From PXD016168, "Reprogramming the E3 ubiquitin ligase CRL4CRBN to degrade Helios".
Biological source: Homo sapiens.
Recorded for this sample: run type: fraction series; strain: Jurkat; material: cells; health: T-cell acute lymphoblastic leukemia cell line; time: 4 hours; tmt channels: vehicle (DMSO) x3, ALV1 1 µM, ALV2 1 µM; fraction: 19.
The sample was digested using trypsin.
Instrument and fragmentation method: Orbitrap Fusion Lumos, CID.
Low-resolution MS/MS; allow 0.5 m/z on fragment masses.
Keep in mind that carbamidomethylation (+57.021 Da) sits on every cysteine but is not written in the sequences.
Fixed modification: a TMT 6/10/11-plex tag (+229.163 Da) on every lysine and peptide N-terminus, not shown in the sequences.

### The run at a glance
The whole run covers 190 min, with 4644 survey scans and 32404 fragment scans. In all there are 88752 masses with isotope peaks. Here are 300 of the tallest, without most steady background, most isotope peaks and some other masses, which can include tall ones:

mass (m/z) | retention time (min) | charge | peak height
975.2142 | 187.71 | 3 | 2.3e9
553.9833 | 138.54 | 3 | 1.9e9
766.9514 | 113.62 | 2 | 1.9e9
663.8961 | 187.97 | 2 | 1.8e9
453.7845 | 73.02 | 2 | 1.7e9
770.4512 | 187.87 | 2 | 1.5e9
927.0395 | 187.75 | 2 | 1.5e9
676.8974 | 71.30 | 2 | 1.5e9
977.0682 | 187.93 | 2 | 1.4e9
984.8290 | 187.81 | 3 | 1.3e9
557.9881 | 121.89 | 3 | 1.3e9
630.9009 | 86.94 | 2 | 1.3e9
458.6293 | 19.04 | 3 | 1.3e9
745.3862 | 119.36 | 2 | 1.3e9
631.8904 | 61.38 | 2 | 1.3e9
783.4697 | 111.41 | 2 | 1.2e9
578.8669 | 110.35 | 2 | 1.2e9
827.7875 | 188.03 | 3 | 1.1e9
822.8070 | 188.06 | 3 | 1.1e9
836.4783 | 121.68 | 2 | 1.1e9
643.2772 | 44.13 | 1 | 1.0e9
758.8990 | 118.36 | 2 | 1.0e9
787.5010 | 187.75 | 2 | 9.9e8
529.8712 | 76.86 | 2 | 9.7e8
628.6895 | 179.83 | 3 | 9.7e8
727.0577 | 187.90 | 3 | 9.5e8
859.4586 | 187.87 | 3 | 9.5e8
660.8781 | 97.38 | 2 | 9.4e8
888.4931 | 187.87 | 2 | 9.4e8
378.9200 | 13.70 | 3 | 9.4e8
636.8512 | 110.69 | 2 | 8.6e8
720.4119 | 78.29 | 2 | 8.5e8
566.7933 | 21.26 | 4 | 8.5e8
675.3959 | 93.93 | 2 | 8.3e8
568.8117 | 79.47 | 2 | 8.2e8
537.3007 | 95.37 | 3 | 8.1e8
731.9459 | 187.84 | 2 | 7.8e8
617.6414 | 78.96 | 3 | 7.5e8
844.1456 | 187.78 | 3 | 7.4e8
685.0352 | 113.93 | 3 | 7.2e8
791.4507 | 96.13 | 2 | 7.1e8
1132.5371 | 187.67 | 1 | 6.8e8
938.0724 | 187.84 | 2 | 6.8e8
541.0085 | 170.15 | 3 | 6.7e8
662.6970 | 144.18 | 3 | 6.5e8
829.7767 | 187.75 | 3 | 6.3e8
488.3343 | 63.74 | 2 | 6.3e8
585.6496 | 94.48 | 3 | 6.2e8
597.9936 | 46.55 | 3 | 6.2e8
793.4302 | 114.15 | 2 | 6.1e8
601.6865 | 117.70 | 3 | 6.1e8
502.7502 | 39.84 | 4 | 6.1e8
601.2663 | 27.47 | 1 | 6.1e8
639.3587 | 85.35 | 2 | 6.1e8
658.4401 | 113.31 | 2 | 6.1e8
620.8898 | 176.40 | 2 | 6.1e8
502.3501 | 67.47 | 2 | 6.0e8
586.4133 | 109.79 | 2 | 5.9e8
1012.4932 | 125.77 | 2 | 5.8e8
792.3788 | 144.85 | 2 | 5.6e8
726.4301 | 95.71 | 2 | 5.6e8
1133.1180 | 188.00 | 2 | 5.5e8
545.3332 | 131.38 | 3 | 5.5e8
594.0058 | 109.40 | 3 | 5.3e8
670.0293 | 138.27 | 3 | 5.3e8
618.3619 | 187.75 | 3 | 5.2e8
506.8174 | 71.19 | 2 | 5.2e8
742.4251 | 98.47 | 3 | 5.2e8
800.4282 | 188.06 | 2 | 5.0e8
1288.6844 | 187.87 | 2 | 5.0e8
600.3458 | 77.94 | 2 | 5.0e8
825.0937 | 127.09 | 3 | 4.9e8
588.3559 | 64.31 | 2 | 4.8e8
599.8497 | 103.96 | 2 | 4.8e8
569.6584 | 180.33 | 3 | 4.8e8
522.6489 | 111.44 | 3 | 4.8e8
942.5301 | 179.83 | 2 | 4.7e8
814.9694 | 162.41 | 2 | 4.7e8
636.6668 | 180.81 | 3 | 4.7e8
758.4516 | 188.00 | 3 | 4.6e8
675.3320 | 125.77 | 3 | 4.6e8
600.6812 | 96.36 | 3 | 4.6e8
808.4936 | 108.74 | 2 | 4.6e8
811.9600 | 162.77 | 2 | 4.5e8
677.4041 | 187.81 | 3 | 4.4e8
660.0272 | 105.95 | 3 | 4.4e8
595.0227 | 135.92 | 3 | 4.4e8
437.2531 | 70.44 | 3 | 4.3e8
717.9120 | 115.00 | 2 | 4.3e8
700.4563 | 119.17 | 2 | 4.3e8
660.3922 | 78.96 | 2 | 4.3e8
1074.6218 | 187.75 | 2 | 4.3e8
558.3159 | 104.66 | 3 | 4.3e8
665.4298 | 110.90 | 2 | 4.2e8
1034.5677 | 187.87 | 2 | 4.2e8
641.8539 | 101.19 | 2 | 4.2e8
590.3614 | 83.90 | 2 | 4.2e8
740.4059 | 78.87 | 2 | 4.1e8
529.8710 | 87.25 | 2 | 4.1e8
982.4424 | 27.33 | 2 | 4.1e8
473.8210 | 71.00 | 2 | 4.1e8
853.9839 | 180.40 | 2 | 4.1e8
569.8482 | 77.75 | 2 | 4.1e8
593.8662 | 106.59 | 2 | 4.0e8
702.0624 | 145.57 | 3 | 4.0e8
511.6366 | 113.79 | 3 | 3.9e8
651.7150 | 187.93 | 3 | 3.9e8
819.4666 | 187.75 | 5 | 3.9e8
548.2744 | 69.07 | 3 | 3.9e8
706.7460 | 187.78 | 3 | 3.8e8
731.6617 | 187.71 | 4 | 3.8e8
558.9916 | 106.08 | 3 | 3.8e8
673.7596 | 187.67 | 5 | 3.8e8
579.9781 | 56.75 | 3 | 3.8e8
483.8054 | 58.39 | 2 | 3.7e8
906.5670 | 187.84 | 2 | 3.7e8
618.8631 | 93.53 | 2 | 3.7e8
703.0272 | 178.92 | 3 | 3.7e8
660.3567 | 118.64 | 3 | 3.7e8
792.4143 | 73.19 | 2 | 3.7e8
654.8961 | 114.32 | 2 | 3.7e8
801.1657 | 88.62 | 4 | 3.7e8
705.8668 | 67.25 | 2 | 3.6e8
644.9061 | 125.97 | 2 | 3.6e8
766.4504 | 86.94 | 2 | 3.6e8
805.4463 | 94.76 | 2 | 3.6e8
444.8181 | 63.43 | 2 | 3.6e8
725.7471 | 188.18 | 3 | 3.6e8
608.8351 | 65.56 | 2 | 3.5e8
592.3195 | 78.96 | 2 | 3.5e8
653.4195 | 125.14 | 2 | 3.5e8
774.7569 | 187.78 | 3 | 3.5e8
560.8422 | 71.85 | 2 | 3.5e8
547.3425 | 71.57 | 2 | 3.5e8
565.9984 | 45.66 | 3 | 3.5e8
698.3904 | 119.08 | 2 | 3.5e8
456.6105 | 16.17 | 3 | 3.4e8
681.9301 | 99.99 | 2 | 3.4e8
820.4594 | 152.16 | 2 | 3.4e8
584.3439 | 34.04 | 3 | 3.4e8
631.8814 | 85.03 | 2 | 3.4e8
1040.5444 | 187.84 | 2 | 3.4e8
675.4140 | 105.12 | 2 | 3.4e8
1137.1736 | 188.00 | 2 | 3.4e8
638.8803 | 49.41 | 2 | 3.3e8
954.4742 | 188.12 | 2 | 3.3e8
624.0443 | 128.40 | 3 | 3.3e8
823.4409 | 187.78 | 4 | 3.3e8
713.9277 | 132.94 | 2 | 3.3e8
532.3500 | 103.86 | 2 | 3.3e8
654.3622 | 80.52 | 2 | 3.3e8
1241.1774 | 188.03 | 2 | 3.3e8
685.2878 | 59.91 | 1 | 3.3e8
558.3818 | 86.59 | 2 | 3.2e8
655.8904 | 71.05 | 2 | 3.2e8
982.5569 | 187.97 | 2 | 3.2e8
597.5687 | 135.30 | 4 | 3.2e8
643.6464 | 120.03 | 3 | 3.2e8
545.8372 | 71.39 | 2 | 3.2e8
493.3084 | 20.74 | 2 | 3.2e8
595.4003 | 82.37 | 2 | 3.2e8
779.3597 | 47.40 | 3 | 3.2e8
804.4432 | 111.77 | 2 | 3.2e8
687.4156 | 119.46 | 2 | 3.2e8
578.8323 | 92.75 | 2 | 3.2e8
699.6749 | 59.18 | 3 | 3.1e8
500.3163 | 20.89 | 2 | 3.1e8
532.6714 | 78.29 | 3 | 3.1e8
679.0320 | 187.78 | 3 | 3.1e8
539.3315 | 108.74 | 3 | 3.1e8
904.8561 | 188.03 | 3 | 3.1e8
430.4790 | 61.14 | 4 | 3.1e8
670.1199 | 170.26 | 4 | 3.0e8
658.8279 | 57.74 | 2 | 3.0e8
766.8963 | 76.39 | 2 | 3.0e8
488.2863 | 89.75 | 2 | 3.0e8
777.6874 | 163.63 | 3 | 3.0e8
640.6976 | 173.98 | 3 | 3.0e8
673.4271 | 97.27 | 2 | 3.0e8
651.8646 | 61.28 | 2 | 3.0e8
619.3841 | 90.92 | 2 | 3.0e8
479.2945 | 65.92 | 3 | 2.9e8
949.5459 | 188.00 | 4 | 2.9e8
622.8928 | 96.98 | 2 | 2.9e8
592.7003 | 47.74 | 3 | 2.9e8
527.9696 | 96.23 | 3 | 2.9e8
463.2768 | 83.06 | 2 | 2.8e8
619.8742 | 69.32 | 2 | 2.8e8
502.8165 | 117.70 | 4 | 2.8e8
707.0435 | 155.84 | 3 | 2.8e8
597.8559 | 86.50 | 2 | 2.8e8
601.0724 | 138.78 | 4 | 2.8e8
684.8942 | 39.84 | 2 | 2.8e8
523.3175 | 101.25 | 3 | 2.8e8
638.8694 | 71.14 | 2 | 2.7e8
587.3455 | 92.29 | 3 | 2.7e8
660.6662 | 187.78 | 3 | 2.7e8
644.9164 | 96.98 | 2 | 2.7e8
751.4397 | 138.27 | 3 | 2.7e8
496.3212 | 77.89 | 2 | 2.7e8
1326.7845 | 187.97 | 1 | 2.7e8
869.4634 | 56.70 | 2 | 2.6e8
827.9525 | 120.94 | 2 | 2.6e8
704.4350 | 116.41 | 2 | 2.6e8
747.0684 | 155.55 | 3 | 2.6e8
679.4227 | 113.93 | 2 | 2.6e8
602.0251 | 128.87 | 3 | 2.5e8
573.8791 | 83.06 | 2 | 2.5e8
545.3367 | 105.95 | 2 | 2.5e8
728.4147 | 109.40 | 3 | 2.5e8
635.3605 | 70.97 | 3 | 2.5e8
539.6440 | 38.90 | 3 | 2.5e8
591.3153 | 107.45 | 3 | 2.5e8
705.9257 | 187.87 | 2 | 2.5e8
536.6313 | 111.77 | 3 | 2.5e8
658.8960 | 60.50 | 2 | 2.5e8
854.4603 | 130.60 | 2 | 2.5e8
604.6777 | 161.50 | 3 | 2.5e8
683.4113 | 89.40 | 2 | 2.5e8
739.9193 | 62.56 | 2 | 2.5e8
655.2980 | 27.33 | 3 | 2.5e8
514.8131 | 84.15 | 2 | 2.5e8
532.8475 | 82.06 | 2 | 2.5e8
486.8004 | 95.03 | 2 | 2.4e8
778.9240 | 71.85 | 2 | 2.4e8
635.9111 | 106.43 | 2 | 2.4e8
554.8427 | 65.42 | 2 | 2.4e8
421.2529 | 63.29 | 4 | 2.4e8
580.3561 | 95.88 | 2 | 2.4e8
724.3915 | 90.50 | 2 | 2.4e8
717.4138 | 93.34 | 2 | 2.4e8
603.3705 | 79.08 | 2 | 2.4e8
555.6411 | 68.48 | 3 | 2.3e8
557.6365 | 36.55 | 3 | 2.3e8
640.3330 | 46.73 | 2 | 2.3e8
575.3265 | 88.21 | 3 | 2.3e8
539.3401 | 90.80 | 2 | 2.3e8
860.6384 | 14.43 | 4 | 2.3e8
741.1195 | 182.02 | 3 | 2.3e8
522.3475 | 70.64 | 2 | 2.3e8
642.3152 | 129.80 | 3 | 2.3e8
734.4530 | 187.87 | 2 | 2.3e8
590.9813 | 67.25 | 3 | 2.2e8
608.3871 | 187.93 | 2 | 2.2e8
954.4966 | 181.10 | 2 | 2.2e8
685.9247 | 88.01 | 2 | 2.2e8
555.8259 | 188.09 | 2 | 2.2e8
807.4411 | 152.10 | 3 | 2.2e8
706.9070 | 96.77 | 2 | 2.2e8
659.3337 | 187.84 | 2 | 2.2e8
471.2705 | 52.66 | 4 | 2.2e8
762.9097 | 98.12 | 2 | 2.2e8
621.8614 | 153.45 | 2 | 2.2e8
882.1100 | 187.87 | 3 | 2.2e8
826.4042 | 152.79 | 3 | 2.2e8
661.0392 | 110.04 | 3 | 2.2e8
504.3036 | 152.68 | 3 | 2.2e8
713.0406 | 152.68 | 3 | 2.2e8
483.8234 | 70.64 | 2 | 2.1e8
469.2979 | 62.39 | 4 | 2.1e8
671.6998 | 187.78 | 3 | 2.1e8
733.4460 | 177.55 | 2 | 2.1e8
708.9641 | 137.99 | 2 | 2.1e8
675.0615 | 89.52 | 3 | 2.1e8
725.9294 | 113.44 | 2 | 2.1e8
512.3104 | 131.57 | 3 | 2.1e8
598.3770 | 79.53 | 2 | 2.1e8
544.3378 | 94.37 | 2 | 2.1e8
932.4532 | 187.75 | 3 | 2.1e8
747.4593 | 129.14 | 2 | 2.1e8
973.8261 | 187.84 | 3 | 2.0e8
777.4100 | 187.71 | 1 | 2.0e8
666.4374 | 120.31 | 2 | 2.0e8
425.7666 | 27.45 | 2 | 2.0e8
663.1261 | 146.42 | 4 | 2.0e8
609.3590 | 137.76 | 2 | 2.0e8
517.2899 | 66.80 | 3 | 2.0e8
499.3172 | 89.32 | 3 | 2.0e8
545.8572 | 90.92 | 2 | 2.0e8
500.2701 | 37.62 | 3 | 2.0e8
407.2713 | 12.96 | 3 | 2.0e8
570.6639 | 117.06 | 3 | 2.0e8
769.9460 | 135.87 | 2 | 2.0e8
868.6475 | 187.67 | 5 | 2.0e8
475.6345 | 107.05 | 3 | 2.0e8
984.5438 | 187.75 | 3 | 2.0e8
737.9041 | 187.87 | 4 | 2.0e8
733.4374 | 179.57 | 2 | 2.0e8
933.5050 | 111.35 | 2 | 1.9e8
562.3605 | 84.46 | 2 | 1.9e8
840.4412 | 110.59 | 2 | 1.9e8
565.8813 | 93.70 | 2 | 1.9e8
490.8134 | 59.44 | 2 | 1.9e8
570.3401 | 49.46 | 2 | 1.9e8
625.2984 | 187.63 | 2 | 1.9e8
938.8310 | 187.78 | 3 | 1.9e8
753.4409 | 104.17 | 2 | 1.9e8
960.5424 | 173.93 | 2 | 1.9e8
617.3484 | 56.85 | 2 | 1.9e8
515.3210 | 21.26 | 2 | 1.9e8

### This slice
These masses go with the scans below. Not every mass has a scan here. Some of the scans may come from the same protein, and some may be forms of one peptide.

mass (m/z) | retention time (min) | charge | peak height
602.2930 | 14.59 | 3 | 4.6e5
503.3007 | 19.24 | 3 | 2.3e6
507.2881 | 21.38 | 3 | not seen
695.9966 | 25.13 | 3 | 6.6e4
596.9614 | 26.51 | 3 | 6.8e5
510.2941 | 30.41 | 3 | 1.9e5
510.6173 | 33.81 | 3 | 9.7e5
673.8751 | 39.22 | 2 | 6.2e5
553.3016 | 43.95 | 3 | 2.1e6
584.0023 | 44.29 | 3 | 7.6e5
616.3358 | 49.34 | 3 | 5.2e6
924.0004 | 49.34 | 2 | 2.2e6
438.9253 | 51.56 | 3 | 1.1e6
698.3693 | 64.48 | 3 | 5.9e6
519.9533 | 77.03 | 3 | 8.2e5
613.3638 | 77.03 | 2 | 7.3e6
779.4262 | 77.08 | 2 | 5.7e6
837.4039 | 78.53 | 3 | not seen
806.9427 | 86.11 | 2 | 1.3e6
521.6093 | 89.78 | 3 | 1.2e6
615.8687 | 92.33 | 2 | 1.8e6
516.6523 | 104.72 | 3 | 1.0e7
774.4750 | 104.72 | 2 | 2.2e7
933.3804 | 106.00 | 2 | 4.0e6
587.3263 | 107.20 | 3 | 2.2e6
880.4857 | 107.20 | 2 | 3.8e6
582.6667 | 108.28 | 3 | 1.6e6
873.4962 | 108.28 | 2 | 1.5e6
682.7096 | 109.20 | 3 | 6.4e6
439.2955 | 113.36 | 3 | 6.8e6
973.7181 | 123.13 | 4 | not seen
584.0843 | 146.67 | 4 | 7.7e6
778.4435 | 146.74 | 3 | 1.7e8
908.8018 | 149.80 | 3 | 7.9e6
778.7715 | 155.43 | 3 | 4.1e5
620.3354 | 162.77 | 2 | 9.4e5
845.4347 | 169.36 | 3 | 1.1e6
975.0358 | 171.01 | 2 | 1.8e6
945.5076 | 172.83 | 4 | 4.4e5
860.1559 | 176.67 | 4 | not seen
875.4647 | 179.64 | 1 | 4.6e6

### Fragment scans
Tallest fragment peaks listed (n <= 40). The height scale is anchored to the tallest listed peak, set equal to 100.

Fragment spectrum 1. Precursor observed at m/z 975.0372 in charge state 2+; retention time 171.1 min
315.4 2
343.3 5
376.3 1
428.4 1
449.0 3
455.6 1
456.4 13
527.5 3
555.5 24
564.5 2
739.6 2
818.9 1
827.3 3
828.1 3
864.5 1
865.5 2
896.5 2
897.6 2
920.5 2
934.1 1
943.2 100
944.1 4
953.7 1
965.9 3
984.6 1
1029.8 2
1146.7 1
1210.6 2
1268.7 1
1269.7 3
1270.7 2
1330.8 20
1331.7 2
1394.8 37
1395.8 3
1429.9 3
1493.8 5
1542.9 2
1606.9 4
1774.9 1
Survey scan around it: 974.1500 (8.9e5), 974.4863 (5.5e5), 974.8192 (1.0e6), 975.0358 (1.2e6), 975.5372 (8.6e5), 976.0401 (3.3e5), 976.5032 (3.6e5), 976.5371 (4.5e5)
Interpretation: LLVPSPEGM[+15.9949]SEIYLR, confident
Interpreted peaks:
315.4 → a1
343.3 → b1
428.4 → a2
456.4 → b2
527.5 → a3
555.5 → b3
564.5 → y4
739.6 → b5
1394.8 → y12
1395.8 → y12 isotope
1493.8 → y13
1606.9 → y14

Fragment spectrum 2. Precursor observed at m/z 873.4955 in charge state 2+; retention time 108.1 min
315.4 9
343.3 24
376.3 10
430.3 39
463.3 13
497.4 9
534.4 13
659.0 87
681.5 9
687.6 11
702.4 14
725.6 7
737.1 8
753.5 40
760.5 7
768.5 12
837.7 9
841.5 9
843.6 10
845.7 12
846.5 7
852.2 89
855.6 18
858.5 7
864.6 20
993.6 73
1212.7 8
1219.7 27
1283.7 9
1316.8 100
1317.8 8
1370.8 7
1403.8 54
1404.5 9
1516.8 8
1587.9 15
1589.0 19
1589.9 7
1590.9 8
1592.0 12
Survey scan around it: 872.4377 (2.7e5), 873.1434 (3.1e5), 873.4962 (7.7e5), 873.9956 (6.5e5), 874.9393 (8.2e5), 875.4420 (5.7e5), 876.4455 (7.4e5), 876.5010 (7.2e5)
Interpretation: ISPPEPQSFASK, confident
Interpreted peaks:
315.4 → a1
343.3 → b1
376.3 → y1
430.3 → b2
463.3 → y2
497.4 → y7^2
534.4 → y3
659.0 → y10^2
681.5 → y4
702.4 → y11^2
725.6 → a5
753.5 → b5
768.5 → y5
864.6 → prec-H2O^2
993.6 → y7
1212.7 → b9
1219.7 → y9
1283.7 → b10
1316.8 → y10
1317.8 → y10 isotope
1370.8 → b11
1403.8 → y11

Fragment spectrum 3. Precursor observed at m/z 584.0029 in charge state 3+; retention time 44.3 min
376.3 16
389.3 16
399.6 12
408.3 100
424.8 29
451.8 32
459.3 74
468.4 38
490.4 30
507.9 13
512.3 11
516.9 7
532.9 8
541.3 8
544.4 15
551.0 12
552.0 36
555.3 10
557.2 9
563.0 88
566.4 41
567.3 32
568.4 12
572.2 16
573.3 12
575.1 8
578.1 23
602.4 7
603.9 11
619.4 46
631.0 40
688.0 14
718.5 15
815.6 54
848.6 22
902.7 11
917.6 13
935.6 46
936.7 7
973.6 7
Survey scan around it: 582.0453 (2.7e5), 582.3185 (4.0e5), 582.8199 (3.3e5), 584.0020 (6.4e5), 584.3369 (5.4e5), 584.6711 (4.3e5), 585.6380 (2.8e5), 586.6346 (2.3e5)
Interpretation: EHAPLASPVENK, confident
Interpreted peaks:
376.3 → y1
389.3 → b5^2
408.3 → y5^2
424.8 → b6^2
451.8 → y6^2
468.4 → b7^2 or a2
490.4 → y2
507.9 → b8-H2O^2
516.9 → b8^2
566.4 → b9^2
578.1 → prec-H2O^3
602.4 → y3-NH3
619.4 → y3
631.0 → b10^2
718.5 → y4
815.6 → y5
848.6 → b6
902.7 → y6
917.6 → b7-H2O
935.6 → b7
936.7 → b7 isotope
973.6 → y7

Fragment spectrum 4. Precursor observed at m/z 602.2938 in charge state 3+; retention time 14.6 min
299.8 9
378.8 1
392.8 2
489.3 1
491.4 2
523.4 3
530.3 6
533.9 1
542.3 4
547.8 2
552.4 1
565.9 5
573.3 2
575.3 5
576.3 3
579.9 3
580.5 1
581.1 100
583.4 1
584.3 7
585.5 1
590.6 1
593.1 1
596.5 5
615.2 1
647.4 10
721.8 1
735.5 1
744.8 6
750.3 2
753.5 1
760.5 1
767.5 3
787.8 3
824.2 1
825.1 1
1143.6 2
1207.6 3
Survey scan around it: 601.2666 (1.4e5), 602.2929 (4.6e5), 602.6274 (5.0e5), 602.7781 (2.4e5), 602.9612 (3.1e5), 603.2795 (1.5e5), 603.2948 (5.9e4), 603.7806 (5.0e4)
Interpretation: RPDGEM[+15.9949]NIASGCPR, confident
Interpreted peaks:
299.8 → b3^2
523.4 → b7^2
579.9 → b8^2
596.5 → prec-H2O^3
647.4 → y6
1207.6 → y11

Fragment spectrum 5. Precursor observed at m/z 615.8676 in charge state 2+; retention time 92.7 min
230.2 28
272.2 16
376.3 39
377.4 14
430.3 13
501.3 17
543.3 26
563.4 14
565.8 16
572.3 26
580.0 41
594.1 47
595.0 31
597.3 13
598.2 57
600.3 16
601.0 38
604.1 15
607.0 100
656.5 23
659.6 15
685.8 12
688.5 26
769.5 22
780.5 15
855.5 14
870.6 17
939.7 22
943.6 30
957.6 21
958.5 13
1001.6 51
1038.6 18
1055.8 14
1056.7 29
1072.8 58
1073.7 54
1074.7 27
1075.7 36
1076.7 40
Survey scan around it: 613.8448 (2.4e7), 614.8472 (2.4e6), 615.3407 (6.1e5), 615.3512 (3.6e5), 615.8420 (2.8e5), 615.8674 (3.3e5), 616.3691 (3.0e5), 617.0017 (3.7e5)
Interpretation: no reliable match

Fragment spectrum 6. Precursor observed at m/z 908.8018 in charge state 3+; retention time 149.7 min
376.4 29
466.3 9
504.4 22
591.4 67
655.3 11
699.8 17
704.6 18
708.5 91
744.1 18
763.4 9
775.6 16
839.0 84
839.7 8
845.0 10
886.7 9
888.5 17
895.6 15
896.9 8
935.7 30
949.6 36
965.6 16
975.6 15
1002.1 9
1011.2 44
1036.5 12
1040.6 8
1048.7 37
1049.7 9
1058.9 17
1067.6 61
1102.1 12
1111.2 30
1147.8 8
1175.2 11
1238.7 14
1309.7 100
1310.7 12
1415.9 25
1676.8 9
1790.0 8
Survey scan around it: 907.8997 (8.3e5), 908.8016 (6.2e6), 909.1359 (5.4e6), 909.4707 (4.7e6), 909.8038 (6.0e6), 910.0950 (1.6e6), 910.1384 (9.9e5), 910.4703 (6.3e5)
Interpretation: SSQGSSSVSSDAPGNVLCALSQK, confident
Interpreted peaks:
376.4 → y1
504.4 → y2 or a3
591.4 → y3
655.3 → b12^2
704.6 → y4
708.5 → y11^2
744.1 → y12^2
763.4 → b6
775.6 → y5
839.0 → b16^2
845.0 → y14^2
886.7 → b17-H2O^2
888.5 → y15^2
895.6 → b17^2
935.7 → y6
949.6 → b8
975.6 → b18^2
1002.1 → b19-H2O^2
1011.2 → b19^2
1036.5 → b9
1048.7 → y7
1049.7 → y7 isotope
1058.9 → b20-H2O^2
1067.6 → b20^2
1102.1 → b21-H2O^2
1111.2 → b21^2
1147.8 → y8
1175.2 → b22^2
1238.7 → b11
1309.7 → b12
1310.7 → b12 isotope
1415.9 → y11
1676.8 → b16
1790.0 → b17

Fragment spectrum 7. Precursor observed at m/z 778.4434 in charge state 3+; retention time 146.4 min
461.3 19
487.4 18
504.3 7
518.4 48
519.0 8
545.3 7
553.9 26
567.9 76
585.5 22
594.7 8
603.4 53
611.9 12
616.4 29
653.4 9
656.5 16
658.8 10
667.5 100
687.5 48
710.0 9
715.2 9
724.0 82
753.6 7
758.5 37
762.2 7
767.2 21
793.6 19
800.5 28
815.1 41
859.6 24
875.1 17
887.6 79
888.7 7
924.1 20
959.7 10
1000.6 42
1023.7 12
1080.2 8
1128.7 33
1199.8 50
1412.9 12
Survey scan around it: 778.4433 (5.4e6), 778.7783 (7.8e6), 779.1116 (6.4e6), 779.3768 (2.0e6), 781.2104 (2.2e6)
Interpretation: ILEAHQNVAQLSLAEAQLR, confident
Interpreted peaks:
461.3 → b6^2
487.4 → y4
518.4 → b7^2
567.9 → b8^2
585.5 → b3
594.7 → b9-H2O^2
603.4 → b9^2
616.4 → y5
656.5 → b4
667.5 → b10^2
687.5 → y6
715.2 → b11-H2O^2
724.0 → b11^2
758.5 → b12-H2O^2
762.2 → y14-H2O^2
793.6 → b5
800.5 → y7
815.1 → b13-H2O^2
859.6 → b14^2
875.1 → y16^2
887.6 → y8
888.7 → y8 isotope
924.1 → b15^2
959.7 → b16^2
1000.6 → y9
1023.7 → b17^2
1080.2 → b18^2
1128.7 → y10
1199.8 → y11
1412.9 → y13

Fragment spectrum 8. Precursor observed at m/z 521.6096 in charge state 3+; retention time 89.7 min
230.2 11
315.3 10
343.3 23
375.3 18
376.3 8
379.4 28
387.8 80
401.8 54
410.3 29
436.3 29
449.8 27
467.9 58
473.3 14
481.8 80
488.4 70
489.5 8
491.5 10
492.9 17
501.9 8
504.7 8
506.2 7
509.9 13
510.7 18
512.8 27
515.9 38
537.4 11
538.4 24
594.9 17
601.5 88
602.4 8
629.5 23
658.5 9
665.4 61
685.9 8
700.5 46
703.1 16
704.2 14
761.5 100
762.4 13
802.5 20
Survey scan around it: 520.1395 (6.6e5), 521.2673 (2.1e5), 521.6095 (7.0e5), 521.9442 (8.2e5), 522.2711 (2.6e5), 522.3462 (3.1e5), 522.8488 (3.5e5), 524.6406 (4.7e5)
Interpretation: FCQHCILSLR, confident
Interpreted peaks:
375.3 → y3
401.8 → b4^2
449.8 → y7^2
481.8 → b5^2
488.4 → y4
489.5 → y4 isotope
515.9 → prec-H2O^3
537.4 → b2
538.4 → b6^2
594.9 → b7^2
601.5 → y5
602.4 → y5 isotope
629.5 → b8-H2O^2
665.4 → b3
685.9 → b9-H2O^2
761.5 → y6
762.4 → y6 isotope
802.5 → b4

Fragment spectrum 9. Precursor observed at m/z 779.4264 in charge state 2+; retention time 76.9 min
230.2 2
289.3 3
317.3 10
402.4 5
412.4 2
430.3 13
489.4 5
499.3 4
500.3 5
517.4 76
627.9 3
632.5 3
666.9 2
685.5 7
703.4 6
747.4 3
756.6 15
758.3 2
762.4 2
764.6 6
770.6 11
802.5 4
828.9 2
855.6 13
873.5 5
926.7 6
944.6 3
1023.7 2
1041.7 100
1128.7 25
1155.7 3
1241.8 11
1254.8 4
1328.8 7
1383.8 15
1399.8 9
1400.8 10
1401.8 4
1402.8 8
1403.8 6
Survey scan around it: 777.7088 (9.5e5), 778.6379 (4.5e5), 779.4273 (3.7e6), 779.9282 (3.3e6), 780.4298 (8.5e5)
Interpretation: SLSPAAVADNVER, confident
Interpreted peaks:
289.3 → a1
317.3 → b1
402.4 → a2
412.4 → b2-H2O
430.3 → b2
489.4 → a3
500.3 → y4-NH3
517.4 → y4 or b3
632.5 → y5
703.4 → y6
756.6 → b6
770.6 → prec-H2O^2
802.5 → y7
855.6 → b7
873.5 → y8
926.7 → b8
944.6 → y9
1041.7 → y10 or b9
1128.7 → y11
1155.7 → b10
1241.8 → y12
1254.8 → b11
1383.8 → b12

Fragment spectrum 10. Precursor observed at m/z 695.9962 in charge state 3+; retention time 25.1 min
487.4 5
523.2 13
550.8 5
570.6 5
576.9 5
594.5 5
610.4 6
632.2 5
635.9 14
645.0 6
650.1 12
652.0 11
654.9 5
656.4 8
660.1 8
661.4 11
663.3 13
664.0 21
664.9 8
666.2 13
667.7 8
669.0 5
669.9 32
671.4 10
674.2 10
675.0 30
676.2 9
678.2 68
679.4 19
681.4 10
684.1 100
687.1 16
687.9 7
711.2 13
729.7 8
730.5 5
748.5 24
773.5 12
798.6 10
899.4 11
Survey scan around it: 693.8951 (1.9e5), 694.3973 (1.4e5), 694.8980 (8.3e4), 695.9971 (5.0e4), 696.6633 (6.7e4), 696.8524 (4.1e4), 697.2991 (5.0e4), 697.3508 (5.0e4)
Interpretation: NM[+15.9949]GLSPPASSTSTSSTCR, probable
Interpreted peaks:
523.2 → y4
550.8 → b9^2
594.5 → b10^2
610.4 → y5
635.9 → b11-H2O^2
645.0 → b11^2
661.4 → b4
669.9 → y13^2
679.4 → b12-H2O^2
711.2 → y6
748.5 → b5
773.5 → b14-H2O^2
798.6 → y16^2 or y7
899.4 → y8

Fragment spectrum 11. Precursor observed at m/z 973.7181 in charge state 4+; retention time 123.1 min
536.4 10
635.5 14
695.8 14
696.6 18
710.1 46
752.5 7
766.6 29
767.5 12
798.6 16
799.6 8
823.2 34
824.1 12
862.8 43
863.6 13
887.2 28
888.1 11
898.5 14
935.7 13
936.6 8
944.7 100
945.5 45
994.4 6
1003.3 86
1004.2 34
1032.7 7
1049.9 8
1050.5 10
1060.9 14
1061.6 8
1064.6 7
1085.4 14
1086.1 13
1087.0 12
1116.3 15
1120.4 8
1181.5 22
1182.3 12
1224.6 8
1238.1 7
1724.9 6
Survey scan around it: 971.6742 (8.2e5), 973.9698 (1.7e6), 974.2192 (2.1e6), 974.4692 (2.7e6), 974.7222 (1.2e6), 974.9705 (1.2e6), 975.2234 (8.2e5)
Interpretation: QSLSCCVCGHLLQDPIAPTNSTCQHYVCK, probable
Interpreted peaks:
536.4 → y2
635.5 → y3
710.1 → b10^2
766.6 → b11^2
798.6 → y4
799.6 → y4 isotope
823.2 → b12^2
862.8 → y12^2
887.2 → b13^2
935.7 → y5
936.6 → y5 isotope
944.7 → b14^2
994.4 → y15-H2O^2
1003.3 → y15^2
1049.9 → b16^2
1060.9 → y16^2
1064.6 → b7
1085.4 → b17^2
1181.5 → y18^2
1224.6 → b8
1238.1 → y19^2

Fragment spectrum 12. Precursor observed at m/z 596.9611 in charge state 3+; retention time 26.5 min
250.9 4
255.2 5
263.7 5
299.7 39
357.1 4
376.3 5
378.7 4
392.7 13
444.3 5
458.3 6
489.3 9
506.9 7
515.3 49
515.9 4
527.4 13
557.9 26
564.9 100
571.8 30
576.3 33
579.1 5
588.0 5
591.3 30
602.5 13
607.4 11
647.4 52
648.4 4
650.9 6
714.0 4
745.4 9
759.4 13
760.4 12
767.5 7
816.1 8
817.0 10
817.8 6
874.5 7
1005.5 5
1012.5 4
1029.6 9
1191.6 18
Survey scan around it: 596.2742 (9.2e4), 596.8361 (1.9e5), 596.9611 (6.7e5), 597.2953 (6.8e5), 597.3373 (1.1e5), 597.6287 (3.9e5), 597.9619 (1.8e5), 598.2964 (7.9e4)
Compared with scan 4, the neutral mass is about 16.00 Da lighter. The peaks in common include scan 4's b3^2 and y6. Shifted by that mass, divided by the ion's charge: that scan's b7^2 to 515.3, b8^2 to 571.8, y11 to 1191.6.
Interpretation: RPDGEMNIASGCPR, confident
Interpreted peaks:
255.2 → y2-NH3
299.7 → b3^2
392.7 → b5^2
458.3 → b6^2
489.3 → y4
515.3 → b7^2
571.8 → b8^2
576.3 → y5
591.3 → prec-H2O^3
607.4 → b9^2
647.4 → y6
648.4 → y6 isotope
650.9 → b10^2
759.4 → b12^2
767.5 → b5-NH3
874.5 → y8
1005.5 → y9
1012.5 → b7-NH3
1029.6 → b7
1191.6 → y11

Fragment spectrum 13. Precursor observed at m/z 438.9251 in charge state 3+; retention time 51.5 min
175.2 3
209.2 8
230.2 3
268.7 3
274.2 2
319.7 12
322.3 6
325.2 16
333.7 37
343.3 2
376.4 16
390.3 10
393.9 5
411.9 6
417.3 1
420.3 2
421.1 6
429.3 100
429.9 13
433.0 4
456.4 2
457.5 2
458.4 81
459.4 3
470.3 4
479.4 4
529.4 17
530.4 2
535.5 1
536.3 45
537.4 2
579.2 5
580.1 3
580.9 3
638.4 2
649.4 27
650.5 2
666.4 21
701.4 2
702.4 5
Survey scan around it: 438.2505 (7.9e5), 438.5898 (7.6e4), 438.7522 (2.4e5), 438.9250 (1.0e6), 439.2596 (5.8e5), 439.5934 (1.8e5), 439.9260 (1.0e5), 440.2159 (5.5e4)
Interpretation: LDAHLCK, confident
Interpreted peaks:
268.7 → y2^2
333.7 → b4^2
343.3 → b1
376.4 → y1
390.3 → b5^2
393.9 → y4^2
429.3 → y5^2
458.4 → b2
459.4 → b2 isotope
470.3 → b6^2
529.4 → b3
530.4 → b3 isotope
536.3 → y2
537.4 → y2 isotope
649.4 → y3
650.5 → y3 isotope
666.4 → b4

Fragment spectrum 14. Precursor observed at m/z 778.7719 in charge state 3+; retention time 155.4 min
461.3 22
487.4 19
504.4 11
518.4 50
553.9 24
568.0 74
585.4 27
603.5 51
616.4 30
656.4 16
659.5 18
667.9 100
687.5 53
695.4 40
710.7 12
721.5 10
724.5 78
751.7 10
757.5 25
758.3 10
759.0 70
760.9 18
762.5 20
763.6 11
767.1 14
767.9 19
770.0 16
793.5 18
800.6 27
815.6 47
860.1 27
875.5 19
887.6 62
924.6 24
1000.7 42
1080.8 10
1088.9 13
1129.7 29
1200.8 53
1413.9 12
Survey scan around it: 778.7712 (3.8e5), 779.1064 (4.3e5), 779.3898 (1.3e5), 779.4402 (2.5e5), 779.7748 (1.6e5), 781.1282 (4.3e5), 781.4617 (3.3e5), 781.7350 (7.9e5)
Relative to scan 7, this peptide measures about 0.99 Da heavier. Shared peaks include scan 7's b15^2, y4, y5, y6, y7, y8, y9 and y16^2.
Interpretation: ILEAHQNVAQ[+0.9840]LSLAEAQLR, confident
Interpreted peaks:
461.3 → b6^2
487.4 → y4
518.4 → b7^2
568.0 → b8^2
585.4 → b3
603.5 → b9^2
616.4 → y5
656.4 → b4
667.9 → b10^2
687.5 → y6
724.5 → b11^2
759.0 → b12-H2O^2
762.5 → y14-H2O^2
767.9 → b12^2
793.5 → b5
800.6 → y7
815.6 → b13-H2O^2
860.1 → b14^2
875.5 → y16^2
887.6 → y8
924.6 → b15^2
1000.7 → y9
1080.8 → b18^2
1129.7 → y10
1200.8 → y11
1413.9 → y13

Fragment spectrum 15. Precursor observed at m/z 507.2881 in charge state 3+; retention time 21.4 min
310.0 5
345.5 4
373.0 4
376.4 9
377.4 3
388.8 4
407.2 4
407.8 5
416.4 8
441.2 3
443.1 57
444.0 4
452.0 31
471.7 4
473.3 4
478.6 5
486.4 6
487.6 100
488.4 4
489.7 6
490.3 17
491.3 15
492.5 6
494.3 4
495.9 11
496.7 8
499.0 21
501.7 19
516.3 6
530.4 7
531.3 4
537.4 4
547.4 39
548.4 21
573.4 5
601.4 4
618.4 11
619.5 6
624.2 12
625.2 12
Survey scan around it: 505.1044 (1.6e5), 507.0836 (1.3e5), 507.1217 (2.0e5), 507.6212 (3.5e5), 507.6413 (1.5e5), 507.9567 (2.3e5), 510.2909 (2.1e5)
Interpretation: EVTNASAAGNK, confident
Interpreted peaks:
376.4 → y1
416.4 → b6^2
443.1 → b7-H2O^2
452.0 → b7^2
487.6 → b8^2
490.3 → y2
501.7 → prec-H2O^3
547.4 → y3
618.4 → y4
619.5 → y4 isotope

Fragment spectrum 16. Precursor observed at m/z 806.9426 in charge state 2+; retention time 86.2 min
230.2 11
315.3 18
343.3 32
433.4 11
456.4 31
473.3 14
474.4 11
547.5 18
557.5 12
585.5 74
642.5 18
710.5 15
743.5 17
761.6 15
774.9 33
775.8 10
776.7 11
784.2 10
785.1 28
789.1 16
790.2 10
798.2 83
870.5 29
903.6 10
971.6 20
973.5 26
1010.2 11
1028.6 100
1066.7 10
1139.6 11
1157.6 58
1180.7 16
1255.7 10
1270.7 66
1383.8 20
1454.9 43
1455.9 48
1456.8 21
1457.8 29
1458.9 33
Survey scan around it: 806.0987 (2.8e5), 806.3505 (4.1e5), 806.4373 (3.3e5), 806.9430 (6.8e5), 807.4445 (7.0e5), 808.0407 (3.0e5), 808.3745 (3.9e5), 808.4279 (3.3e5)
Interpretation: LLEGTCYNGK, confident
Interpreted peaks:
315.3 → a1
343.3 → b1
433.4 → y2
456.4 → b2
547.5 → y3
557.5 → a3
585.5 → b3
642.5 → b4
710.5 → y4
743.5 → b5
798.2 → prec-H2O^2
870.5 → y5
903.6 → b6
971.6 → y6
1028.6 → y7
1066.7 → b7
1139.6 → y8-H2O
1157.6 → y8
1180.7 → b8
1270.7 → y9

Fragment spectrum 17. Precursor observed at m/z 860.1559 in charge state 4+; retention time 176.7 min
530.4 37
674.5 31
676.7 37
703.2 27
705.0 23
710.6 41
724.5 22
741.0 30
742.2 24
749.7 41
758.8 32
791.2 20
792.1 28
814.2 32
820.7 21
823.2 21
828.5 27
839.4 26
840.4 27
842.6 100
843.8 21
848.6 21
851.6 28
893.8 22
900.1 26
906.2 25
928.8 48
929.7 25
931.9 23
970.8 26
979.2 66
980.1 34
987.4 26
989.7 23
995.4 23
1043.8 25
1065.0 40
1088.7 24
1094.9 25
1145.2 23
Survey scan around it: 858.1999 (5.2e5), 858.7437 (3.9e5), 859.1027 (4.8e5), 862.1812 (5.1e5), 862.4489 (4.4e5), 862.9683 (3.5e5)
Interpretation: no peptide assigned

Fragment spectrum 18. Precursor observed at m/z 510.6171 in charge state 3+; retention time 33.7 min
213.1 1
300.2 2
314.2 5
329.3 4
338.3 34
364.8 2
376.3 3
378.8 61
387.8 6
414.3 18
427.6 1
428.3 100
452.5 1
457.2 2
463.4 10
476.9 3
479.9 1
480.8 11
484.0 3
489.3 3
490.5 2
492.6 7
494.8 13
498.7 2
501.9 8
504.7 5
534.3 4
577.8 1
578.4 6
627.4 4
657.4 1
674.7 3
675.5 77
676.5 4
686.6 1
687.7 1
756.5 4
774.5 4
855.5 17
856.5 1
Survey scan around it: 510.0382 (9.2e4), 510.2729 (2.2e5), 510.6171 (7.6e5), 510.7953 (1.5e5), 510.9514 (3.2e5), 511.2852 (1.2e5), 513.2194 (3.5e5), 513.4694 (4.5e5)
Interpretation: YPHEVPDSK, confident
Interpreted peaks:
314.2 → b3^2
329.3 → y4-H2O^2
338.3 → y4^2
376.3 → y1
378.8 → b4^2
387.8 → y5^2
428.3 → b5^2
463.4 → y2
476.9 → b6^2
504.7 → prec-H2O^3
534.3 → b7^2
578.4 → y3
627.4 → b3
675.5 → y4
676.5 → y4 isotope
756.5 → b4
774.5 → y5
855.5 → b5
856.5 → b5 isotope

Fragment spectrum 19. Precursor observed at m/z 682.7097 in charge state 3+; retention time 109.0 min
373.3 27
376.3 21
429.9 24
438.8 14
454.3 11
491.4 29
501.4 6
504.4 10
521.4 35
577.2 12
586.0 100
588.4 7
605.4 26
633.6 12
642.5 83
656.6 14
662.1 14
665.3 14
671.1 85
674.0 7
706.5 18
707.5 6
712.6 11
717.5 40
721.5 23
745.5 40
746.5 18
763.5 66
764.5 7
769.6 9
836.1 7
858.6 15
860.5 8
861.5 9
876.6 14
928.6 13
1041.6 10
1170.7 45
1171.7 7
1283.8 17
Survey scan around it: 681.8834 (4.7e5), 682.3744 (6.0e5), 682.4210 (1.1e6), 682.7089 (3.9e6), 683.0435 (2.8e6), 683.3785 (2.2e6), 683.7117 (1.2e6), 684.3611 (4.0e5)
Interpretation: TGLSEPNLEIGTNDK, confident
Interpreted peaks:
376.3 → y1
438.8 → y6^2
491.4 → y2
501.4 → b3
521.4 → b8^2
577.2 → b9-H2O^2
586.0 → b9^2
605.4 → y3
633.6 → b10-H2O^2
642.5 → b10^2
656.6 → y10-H2O^2
662.1 → b11-H2O^2
665.3 → y10^2
671.1 → b11^2
706.5 → y4
707.5 → y4 isotope
712.6 → b12-H2O^2
717.5 → b5
745.5 → y5-H2O
746.5 → y5-H2O isotope
763.5 → y5
769.6 → b13-H2O^2
836.1 → b14^2
858.6 → y14^2 or y6-H2O
876.6 → y6
928.6 → b7
1041.6 → b8
1170.7 → b9
1171.7 → b9 isotope
1283.8 → b10

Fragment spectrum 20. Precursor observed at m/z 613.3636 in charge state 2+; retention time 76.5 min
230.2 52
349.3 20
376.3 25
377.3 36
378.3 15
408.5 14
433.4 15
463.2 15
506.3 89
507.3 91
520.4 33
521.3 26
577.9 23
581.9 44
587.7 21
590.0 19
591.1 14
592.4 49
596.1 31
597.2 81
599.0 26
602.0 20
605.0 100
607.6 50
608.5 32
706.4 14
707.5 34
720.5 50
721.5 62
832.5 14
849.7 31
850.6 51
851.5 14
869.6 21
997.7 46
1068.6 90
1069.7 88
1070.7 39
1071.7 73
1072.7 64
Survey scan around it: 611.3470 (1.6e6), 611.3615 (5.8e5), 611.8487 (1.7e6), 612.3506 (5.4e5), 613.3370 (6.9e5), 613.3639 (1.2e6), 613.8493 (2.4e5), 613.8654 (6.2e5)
Interpretation: FELSGSK, confident
Interpreted peaks:
349.3 → a1
376.3 → y1
377.3 → b1
463.2 → y2
506.3 → b2
520.4 → y3
607.6 → y4
706.4 → b4
720.5 → y5
832.5 → b6-H2O
849.7 → y6
850.6 → b6
851.5 → b6 isotope

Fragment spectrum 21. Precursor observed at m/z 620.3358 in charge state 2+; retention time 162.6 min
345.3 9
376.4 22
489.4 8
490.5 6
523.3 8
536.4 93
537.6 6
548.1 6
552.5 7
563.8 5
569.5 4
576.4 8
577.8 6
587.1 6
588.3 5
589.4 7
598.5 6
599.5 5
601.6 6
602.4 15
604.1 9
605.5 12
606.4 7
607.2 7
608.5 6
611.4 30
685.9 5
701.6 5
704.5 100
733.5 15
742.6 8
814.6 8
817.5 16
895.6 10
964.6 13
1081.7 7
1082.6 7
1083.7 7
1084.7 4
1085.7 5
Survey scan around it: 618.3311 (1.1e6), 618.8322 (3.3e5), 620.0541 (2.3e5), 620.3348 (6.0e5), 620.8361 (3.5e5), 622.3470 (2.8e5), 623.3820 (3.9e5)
Interpretation: DMLDIFTR, probable
Interpreted peaks:
345.3 → b1
536.4 → y4
589.4 → b3
611.4 → prec-H2O^2
704.5 → b4
817.5 → b5
895.6 → y7
964.6 → b6

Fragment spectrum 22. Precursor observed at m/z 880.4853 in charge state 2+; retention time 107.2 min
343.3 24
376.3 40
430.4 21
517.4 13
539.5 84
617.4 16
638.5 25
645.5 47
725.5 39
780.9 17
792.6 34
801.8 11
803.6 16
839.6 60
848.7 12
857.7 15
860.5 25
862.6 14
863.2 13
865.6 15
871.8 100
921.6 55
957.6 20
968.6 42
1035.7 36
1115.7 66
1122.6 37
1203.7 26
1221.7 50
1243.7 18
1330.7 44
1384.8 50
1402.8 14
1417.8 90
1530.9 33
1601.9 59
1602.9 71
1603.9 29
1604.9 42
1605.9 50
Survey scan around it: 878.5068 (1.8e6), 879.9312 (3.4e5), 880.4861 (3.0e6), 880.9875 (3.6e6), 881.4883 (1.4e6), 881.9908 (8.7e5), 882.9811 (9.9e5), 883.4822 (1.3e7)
Interpretation: LSSQFENSVYK, confident
Interpreted peaks:
343.3 → b1
376.3 → y1
430.4 → b2
517.4 → b3
539.5 → y2
617.4 → a4
638.5 → y3
645.5 → b4
725.5 → y4
792.6 → b5
839.6 → y5
871.8 → prec-H2O^2
921.6 → b6
968.6 → y6
1035.7 → b7
1115.7 → y7
1122.6 → b8
1203.7 → b9-H2O
1221.7 → b9
1243.7 → y8
1330.7 → y9
1384.8 → b10
1417.8 → y10

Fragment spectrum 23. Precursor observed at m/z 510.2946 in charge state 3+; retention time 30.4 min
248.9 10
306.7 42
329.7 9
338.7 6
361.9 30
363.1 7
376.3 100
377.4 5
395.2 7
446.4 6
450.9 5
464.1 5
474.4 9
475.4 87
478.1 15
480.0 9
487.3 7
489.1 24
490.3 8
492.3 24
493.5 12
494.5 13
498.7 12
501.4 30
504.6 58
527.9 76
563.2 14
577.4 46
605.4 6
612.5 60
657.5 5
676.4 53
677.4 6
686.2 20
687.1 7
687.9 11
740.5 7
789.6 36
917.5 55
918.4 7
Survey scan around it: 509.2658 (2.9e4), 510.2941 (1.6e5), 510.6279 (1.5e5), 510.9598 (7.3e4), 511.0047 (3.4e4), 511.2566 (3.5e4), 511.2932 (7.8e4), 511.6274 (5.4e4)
Interpretation: QCSALQHVK, confident
Interpreted peaks:
329.7 → b4-H2O^2
338.7 → b4^2
376.3 → y1
377.4 → y1 isotope
395.2 → b5^2
475.4 → y2
504.6 → prec-H2O^3
527.9 → b7^2
577.4 → a3 or b8^2
605.4 → b3
612.5 → y3
676.4 → b4
677.4 → b4 isotope
740.5 → y4
789.6 → b5
917.5 → b6
918.4 → b6 isotope

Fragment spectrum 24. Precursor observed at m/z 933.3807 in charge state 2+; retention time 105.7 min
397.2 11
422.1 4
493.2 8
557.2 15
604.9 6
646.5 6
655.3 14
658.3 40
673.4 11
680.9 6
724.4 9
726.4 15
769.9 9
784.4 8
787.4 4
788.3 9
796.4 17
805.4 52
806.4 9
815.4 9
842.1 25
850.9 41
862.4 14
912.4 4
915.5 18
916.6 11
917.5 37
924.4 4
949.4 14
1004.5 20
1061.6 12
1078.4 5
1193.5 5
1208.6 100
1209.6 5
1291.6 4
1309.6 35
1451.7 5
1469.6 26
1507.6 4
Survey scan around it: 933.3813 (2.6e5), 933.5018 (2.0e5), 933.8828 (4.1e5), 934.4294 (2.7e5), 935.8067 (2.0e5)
Interpretation: EANEDESGFTCCAF, confident
Interpreted peaks:
397.2 → y3
557.2 → y4
655.3 → b4-H2O
658.3 → y5
673.4 → b4
787.4 → y6-H2O
788.3 → b5
805.4 → y6
806.4 → y6 isotope
862.4 → y7
917.5 → b6
924.4 → prec-H2O^2
949.4 → y8
1004.5 → b7
1061.6 → b8
1078.4 → y9
1193.5 → y10
1208.6 → b9
1209.6 → b9 isotope
1291.6 → b10-H2O
1309.6 → b10
1451.7 → b11-H2O
1469.6 → b11
1507.6 → y13

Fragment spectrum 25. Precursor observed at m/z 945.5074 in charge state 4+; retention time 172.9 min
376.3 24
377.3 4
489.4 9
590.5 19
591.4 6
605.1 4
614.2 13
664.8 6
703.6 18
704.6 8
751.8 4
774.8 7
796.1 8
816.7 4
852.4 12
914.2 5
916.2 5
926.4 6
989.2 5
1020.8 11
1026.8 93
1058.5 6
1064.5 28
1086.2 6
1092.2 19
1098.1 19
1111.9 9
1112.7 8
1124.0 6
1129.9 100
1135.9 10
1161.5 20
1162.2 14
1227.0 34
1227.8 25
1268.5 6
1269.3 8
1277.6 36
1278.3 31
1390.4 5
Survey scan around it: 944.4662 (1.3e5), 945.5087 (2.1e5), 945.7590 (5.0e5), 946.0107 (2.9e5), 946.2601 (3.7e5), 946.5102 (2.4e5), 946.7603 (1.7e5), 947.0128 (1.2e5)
Interpretation: DQATENTSPLNTPHTSANLVMTPQGQLLTLK, probable
Interpreted peaks:
376.3 → y1
377.3 → y1 isotope
489.4 → y2
590.5 → y3
591.4 → y3 isotope
614.2 → y9^2
664.8 → y10^2
703.6 → y4
704.6 → y4 isotope
816.7 → y5
989.2 → b17-H2O^2
1058.5 → b8-H2O
1111.9 → b19^2 or y8-H2O
1129.9 → y8
1161.5 → b20^2
1227.0 → y9 or b21^2
1277.6 → b22^2

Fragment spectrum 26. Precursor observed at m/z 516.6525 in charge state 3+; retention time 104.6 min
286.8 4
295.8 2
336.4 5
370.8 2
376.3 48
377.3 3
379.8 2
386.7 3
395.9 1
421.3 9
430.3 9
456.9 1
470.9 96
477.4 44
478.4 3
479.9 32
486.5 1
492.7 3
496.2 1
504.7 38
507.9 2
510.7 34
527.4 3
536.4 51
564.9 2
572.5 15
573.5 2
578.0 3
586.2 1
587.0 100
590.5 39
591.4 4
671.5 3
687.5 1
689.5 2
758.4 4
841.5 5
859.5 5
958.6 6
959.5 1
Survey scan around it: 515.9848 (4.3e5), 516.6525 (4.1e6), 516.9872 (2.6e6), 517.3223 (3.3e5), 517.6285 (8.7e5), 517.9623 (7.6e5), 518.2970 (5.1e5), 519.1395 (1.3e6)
Interpretation: GLGETATVLTK, confident
Interpreted peaks:
295.8 → y3^2
376.3 → y1
377.3 → y1 isotope
421.3 → b7-H2O^2
430.3 → b7^2
470.9 → b8-H2O^2
477.4 → y2
478.4 → y2 isotope
479.9 → b8^2
510.7 → prec-H2O^3
527.4 → b9-H2O^2
536.4 → b9^2
572.5 → y3-H2O
573.5 → y3-H2O isotope
578.0 → b10-H2O^2
587.0 → b10^2
590.5 → y3
591.4 → y3 isotope
671.5 → y4-H2O
687.5 → b5
689.5 → y4
758.4 → b6
841.5 → b7-H2O
859.5 → b7
958.6 → b8
959.5 → b8 isotope

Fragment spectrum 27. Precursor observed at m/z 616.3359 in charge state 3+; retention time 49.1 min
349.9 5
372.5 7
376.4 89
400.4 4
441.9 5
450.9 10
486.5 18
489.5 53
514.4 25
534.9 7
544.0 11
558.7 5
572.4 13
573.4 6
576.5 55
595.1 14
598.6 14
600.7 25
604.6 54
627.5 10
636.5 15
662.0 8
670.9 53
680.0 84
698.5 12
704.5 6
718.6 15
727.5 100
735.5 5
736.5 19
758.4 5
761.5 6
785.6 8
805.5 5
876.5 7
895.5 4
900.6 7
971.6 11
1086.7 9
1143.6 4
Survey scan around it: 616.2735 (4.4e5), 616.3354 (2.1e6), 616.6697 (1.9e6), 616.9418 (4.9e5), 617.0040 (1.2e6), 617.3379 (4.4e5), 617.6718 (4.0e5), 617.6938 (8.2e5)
Interpretation: VANPSSDADGQSLK, confident
Interpreted peaks:
372.5 → a2
376.4 → y1
400.4 → b2
441.9 → b7-H2O^2
450.9 → b7^2
486.5 → b8^2 or a3
489.5 → y2
514.4 → b3
534.9 → b9-H2O^2
544.0 → b9^2
572.4 → b10^2
576.5 → y3
627.5 → b11-H2O^2
636.5 → b11^2
670.9 → b12-H2O^2
680.0 → b12^2
698.5 → b5
704.5 → y4
727.5 → b13-H2O^2
736.5 → b13^2
761.5 → y5
785.6 → b6
876.5 → y6
900.6 → b7
971.6 → b8
1086.7 → b9
1143.6 → b10

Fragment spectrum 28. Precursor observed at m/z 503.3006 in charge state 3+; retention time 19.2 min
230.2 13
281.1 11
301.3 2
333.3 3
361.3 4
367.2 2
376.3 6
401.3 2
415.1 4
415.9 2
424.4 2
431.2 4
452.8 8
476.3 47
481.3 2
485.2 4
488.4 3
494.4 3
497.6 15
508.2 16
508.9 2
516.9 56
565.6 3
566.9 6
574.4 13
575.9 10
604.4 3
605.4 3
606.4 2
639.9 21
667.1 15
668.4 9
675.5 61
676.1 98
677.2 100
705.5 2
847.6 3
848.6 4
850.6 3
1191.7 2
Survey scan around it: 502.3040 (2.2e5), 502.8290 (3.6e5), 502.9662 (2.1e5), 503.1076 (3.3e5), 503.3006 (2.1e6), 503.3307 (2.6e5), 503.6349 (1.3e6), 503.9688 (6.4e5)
Interpretation: MDQGNKK, confident
Interpreted peaks:
333.3 → a1
361.3 → b1
367.2 → y2^2
376.3 → y1
424.4 → y3^2
452.8 → y4^2
476.3 → b2
497.6 → prec-H2O^3
508.2 → y5-NH3^2 or y5-H2O^2
516.9 → y5^2
566.9 → b6^2
574.4 → y6^2
604.4 → b3
847.6 → y3

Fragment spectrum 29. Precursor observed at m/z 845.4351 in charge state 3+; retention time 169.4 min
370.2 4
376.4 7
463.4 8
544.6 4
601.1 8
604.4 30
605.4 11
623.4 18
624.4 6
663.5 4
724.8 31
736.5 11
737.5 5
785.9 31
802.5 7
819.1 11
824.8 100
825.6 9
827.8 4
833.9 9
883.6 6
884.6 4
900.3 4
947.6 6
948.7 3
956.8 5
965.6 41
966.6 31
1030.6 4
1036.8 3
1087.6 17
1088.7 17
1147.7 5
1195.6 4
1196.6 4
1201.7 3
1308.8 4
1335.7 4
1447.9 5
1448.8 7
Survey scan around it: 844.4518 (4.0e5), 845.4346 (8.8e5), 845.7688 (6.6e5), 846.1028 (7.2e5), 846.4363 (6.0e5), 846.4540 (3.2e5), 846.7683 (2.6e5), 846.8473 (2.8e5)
Interpretation: CTIPTYPSGQIGFM[+15.9949]LCSK, confident
Interpreted peaks:
376.4 → y1
463.4 → y2
601.1 → y8^2
604.4 → b3
623.4 → y3
624.4 → y3 isotope
724.8 → b11^2
736.5 → y4
737.5 → y4 isotope
785.9 → y12^2
802.5 → b5
883.6 → y5
884.6 → y5 isotope
956.8 → b15^2
965.6 → b6
966.6 → b6 isotope
1030.6 → y6
1036.8 → b16^2
1087.6 → y7
1447.9 → b11

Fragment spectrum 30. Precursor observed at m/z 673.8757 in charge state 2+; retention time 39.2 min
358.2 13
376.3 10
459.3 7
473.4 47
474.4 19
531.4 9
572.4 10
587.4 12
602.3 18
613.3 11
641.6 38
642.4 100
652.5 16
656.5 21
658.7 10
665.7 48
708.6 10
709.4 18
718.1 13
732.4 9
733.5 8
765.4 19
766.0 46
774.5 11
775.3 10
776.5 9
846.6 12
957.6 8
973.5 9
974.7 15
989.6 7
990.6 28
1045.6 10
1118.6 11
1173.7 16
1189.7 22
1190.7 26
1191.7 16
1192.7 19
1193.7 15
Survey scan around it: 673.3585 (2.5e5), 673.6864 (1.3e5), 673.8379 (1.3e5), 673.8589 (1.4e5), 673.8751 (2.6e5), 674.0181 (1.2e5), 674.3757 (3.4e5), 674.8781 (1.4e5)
Interpretation: QTLCLQAQR, probable
Interpreted peaks:
358.2 → b1
459.3 → b2
572.4 → b3
665.7 → prec-NH3^2
732.4 → b4
973.5 → b6
989.6 → y8

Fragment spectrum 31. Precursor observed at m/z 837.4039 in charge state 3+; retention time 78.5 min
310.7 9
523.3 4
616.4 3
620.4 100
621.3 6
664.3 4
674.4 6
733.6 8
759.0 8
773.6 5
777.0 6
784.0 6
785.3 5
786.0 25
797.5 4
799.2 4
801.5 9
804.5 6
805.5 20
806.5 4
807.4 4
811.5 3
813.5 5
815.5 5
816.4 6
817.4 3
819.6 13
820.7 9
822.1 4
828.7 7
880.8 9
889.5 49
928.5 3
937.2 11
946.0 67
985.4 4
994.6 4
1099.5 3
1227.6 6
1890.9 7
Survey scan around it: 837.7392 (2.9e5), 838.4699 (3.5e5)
Interpretation: SYSSDSENQGSYSGVIPPPPGR, probable
Interpreted peaks:
310.7 → y6^2
523.3 → y5
620.4 → y6
621.3 → y6 isotope
733.6 → y7
759.0 → b12-H2O^2
811.5 → b13^2
815.5 → y8-NH3
880.8 → b15-H2O^2
889.5 → b15^2 or y9
937.2 → b16-H2O^2
946.0 → b16^2
985.4 → b7
994.6 → b17^2
1099.5 → b8
1227.6 → b9
1890.9 → b16

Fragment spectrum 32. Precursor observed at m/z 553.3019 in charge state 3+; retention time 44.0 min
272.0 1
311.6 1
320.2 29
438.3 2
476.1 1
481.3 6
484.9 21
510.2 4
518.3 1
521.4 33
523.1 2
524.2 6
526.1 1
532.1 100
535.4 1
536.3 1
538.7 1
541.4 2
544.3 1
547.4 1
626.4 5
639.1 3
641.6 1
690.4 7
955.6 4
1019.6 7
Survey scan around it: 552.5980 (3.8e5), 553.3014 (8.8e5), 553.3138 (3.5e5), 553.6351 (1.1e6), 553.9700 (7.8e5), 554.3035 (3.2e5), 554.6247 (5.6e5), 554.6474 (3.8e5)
Interpretation: M[+15.9949]VVDLTDPNRPR, probable
Interpreted peaks:
320.2 → y5^2
484.9 → y8^2
510.2 → b7^2
524.2 → y4-H2O
639.1 → y5
690.4 → b4
1019.6 → b7

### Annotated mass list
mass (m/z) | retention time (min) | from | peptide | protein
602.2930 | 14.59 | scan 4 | RPDGEM[+15.9949]NIASGCPR | TRAF5
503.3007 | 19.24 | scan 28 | MDQGNKK | IK
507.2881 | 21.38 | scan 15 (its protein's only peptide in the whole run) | EVTNASAAGNK | POLD3 (rests on one peptide)
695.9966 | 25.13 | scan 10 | NM[+15.9949]GLSPPASSTSTSSTCR | CBX8
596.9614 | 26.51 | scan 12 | RPDGEMNIASGCPR | TRAF5
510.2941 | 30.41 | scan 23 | QCSALQHVK | MORC3
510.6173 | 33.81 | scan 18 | YPHEVPDSK | MGA
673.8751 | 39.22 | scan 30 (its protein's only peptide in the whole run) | QTLCLQAQR | WASHC2A (rests on one peptide)
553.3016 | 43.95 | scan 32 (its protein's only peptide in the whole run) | M[+15.9949]VVDLTDPNRPR | RILPL2 (rests on one peptide)
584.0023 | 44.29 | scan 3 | EHAPLASPVENK | ZBTB21
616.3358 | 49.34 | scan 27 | VANPSSDADGQSLK | MGA
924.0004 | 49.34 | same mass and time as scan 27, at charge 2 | VANPSSDADGQSLK | MGA
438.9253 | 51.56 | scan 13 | LDAHLCK | GTF3A
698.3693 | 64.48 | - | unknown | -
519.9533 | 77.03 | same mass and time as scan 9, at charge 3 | SLSPAAVADNVER | JMJD6
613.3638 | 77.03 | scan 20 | FELSGSK | MGA
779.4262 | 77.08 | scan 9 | SLSPAAVADNVER | JMJD6
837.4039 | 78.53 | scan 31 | SYSSDSENQGSYSGVIPPPPGR | REPS1
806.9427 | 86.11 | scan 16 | LLEGTCYNGK | TRAF5
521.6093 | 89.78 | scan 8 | FCQHCILSLR | TRAF5
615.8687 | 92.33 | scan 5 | unknown | -
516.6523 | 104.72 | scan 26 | GLGETATVLTK | DCAF1
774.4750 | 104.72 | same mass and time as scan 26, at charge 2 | GLGETATVLTK | DCAF1
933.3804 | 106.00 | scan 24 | EANEDESGFTCCAF | DCAF1
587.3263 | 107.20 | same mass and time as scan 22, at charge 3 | LSSQFENSVYK | MORC3
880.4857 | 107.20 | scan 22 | LSSQFENSVYK | MORC3
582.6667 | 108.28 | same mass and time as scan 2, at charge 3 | ISPPEPQSFASK | MGA
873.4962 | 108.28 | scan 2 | ISPPEPQSFASK | MGA
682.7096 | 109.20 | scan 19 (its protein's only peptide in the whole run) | TGLSEPNLEIGTNDK | N4BP2 (rests on one peptide)
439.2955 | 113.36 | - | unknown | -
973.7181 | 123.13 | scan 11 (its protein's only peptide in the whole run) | QSLSCCVCGHLLQDPIAPTNSTCQHYVCK | MSL2 (rests on one peptide)
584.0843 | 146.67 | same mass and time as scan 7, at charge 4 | ILEAHQNVAQLSLAEAQLR | FERMT3
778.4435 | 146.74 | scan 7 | ILEAHQNVAQLSLAEAQLR | FERMT3
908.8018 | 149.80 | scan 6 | SSQGSSSVSSDAPGNVLCALSQK | ZBTB21
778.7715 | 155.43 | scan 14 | ILEAHQNVAQ[+0.9840]LSLAEAQLR | FERMT3
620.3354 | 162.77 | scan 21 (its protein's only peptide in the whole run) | DMLDIFTR | SPPL2B (rests on one peptide)
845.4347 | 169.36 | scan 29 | CTIPTYPSGQIGFM[+15.9949]LCSK | SRM
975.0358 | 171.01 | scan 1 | LLVPSPEGM[+15.9949]SEIYLR | FERMT3
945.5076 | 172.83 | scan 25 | DQATENTSPLNTPHTSANLVMTPQGQLLTLK | MGA
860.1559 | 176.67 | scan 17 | unknown | -
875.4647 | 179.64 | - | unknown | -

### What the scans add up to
- Scans 1, 7 and 14: 2 peptides of Fermitin family homolog 3 (FERMT3, Q86UX7). These scans cover residues 424-438 and 524-542 of its 667 residues.
- Scans 2, 18, 20, 25 and 27: 5 peptides of MAX gene-associated protein (MGA, Q8IWI9). These scans cover residues 1904-1915, 2140-2146, 2578-2608, 2671-2679 and 2996-3009 of its 3065 residues.
- Scans 3 and 6: 2 peptides of Zinc finger and BTB domain-containing protein 21 (ZBTB21, Q9ULJ3). These scans cover residues 361-383 and 708-719 of its 1066 residues.
- Scans 4, 8, 12 and 16: 3 peptides of TNF receptor-associated factor 5 (TRAF5, O00463). These scans cover residues 64-73, 396-405 and 510-523 of its 557 residues.
- Scans 22 and 23: 2 peptides of MORC family CW-type zinc finger protein 3 (MORC3, Q14149). These scans cover residues 559-569 and 786-794 of its 939 residues.
- Scans 24 and 26: 2 peptides of DDB1- and CUL4-associated factor 1 (DCAF1, Q9Y4B6). These scans cover residues 862-872 and 1088-1101 of its 1507 residues.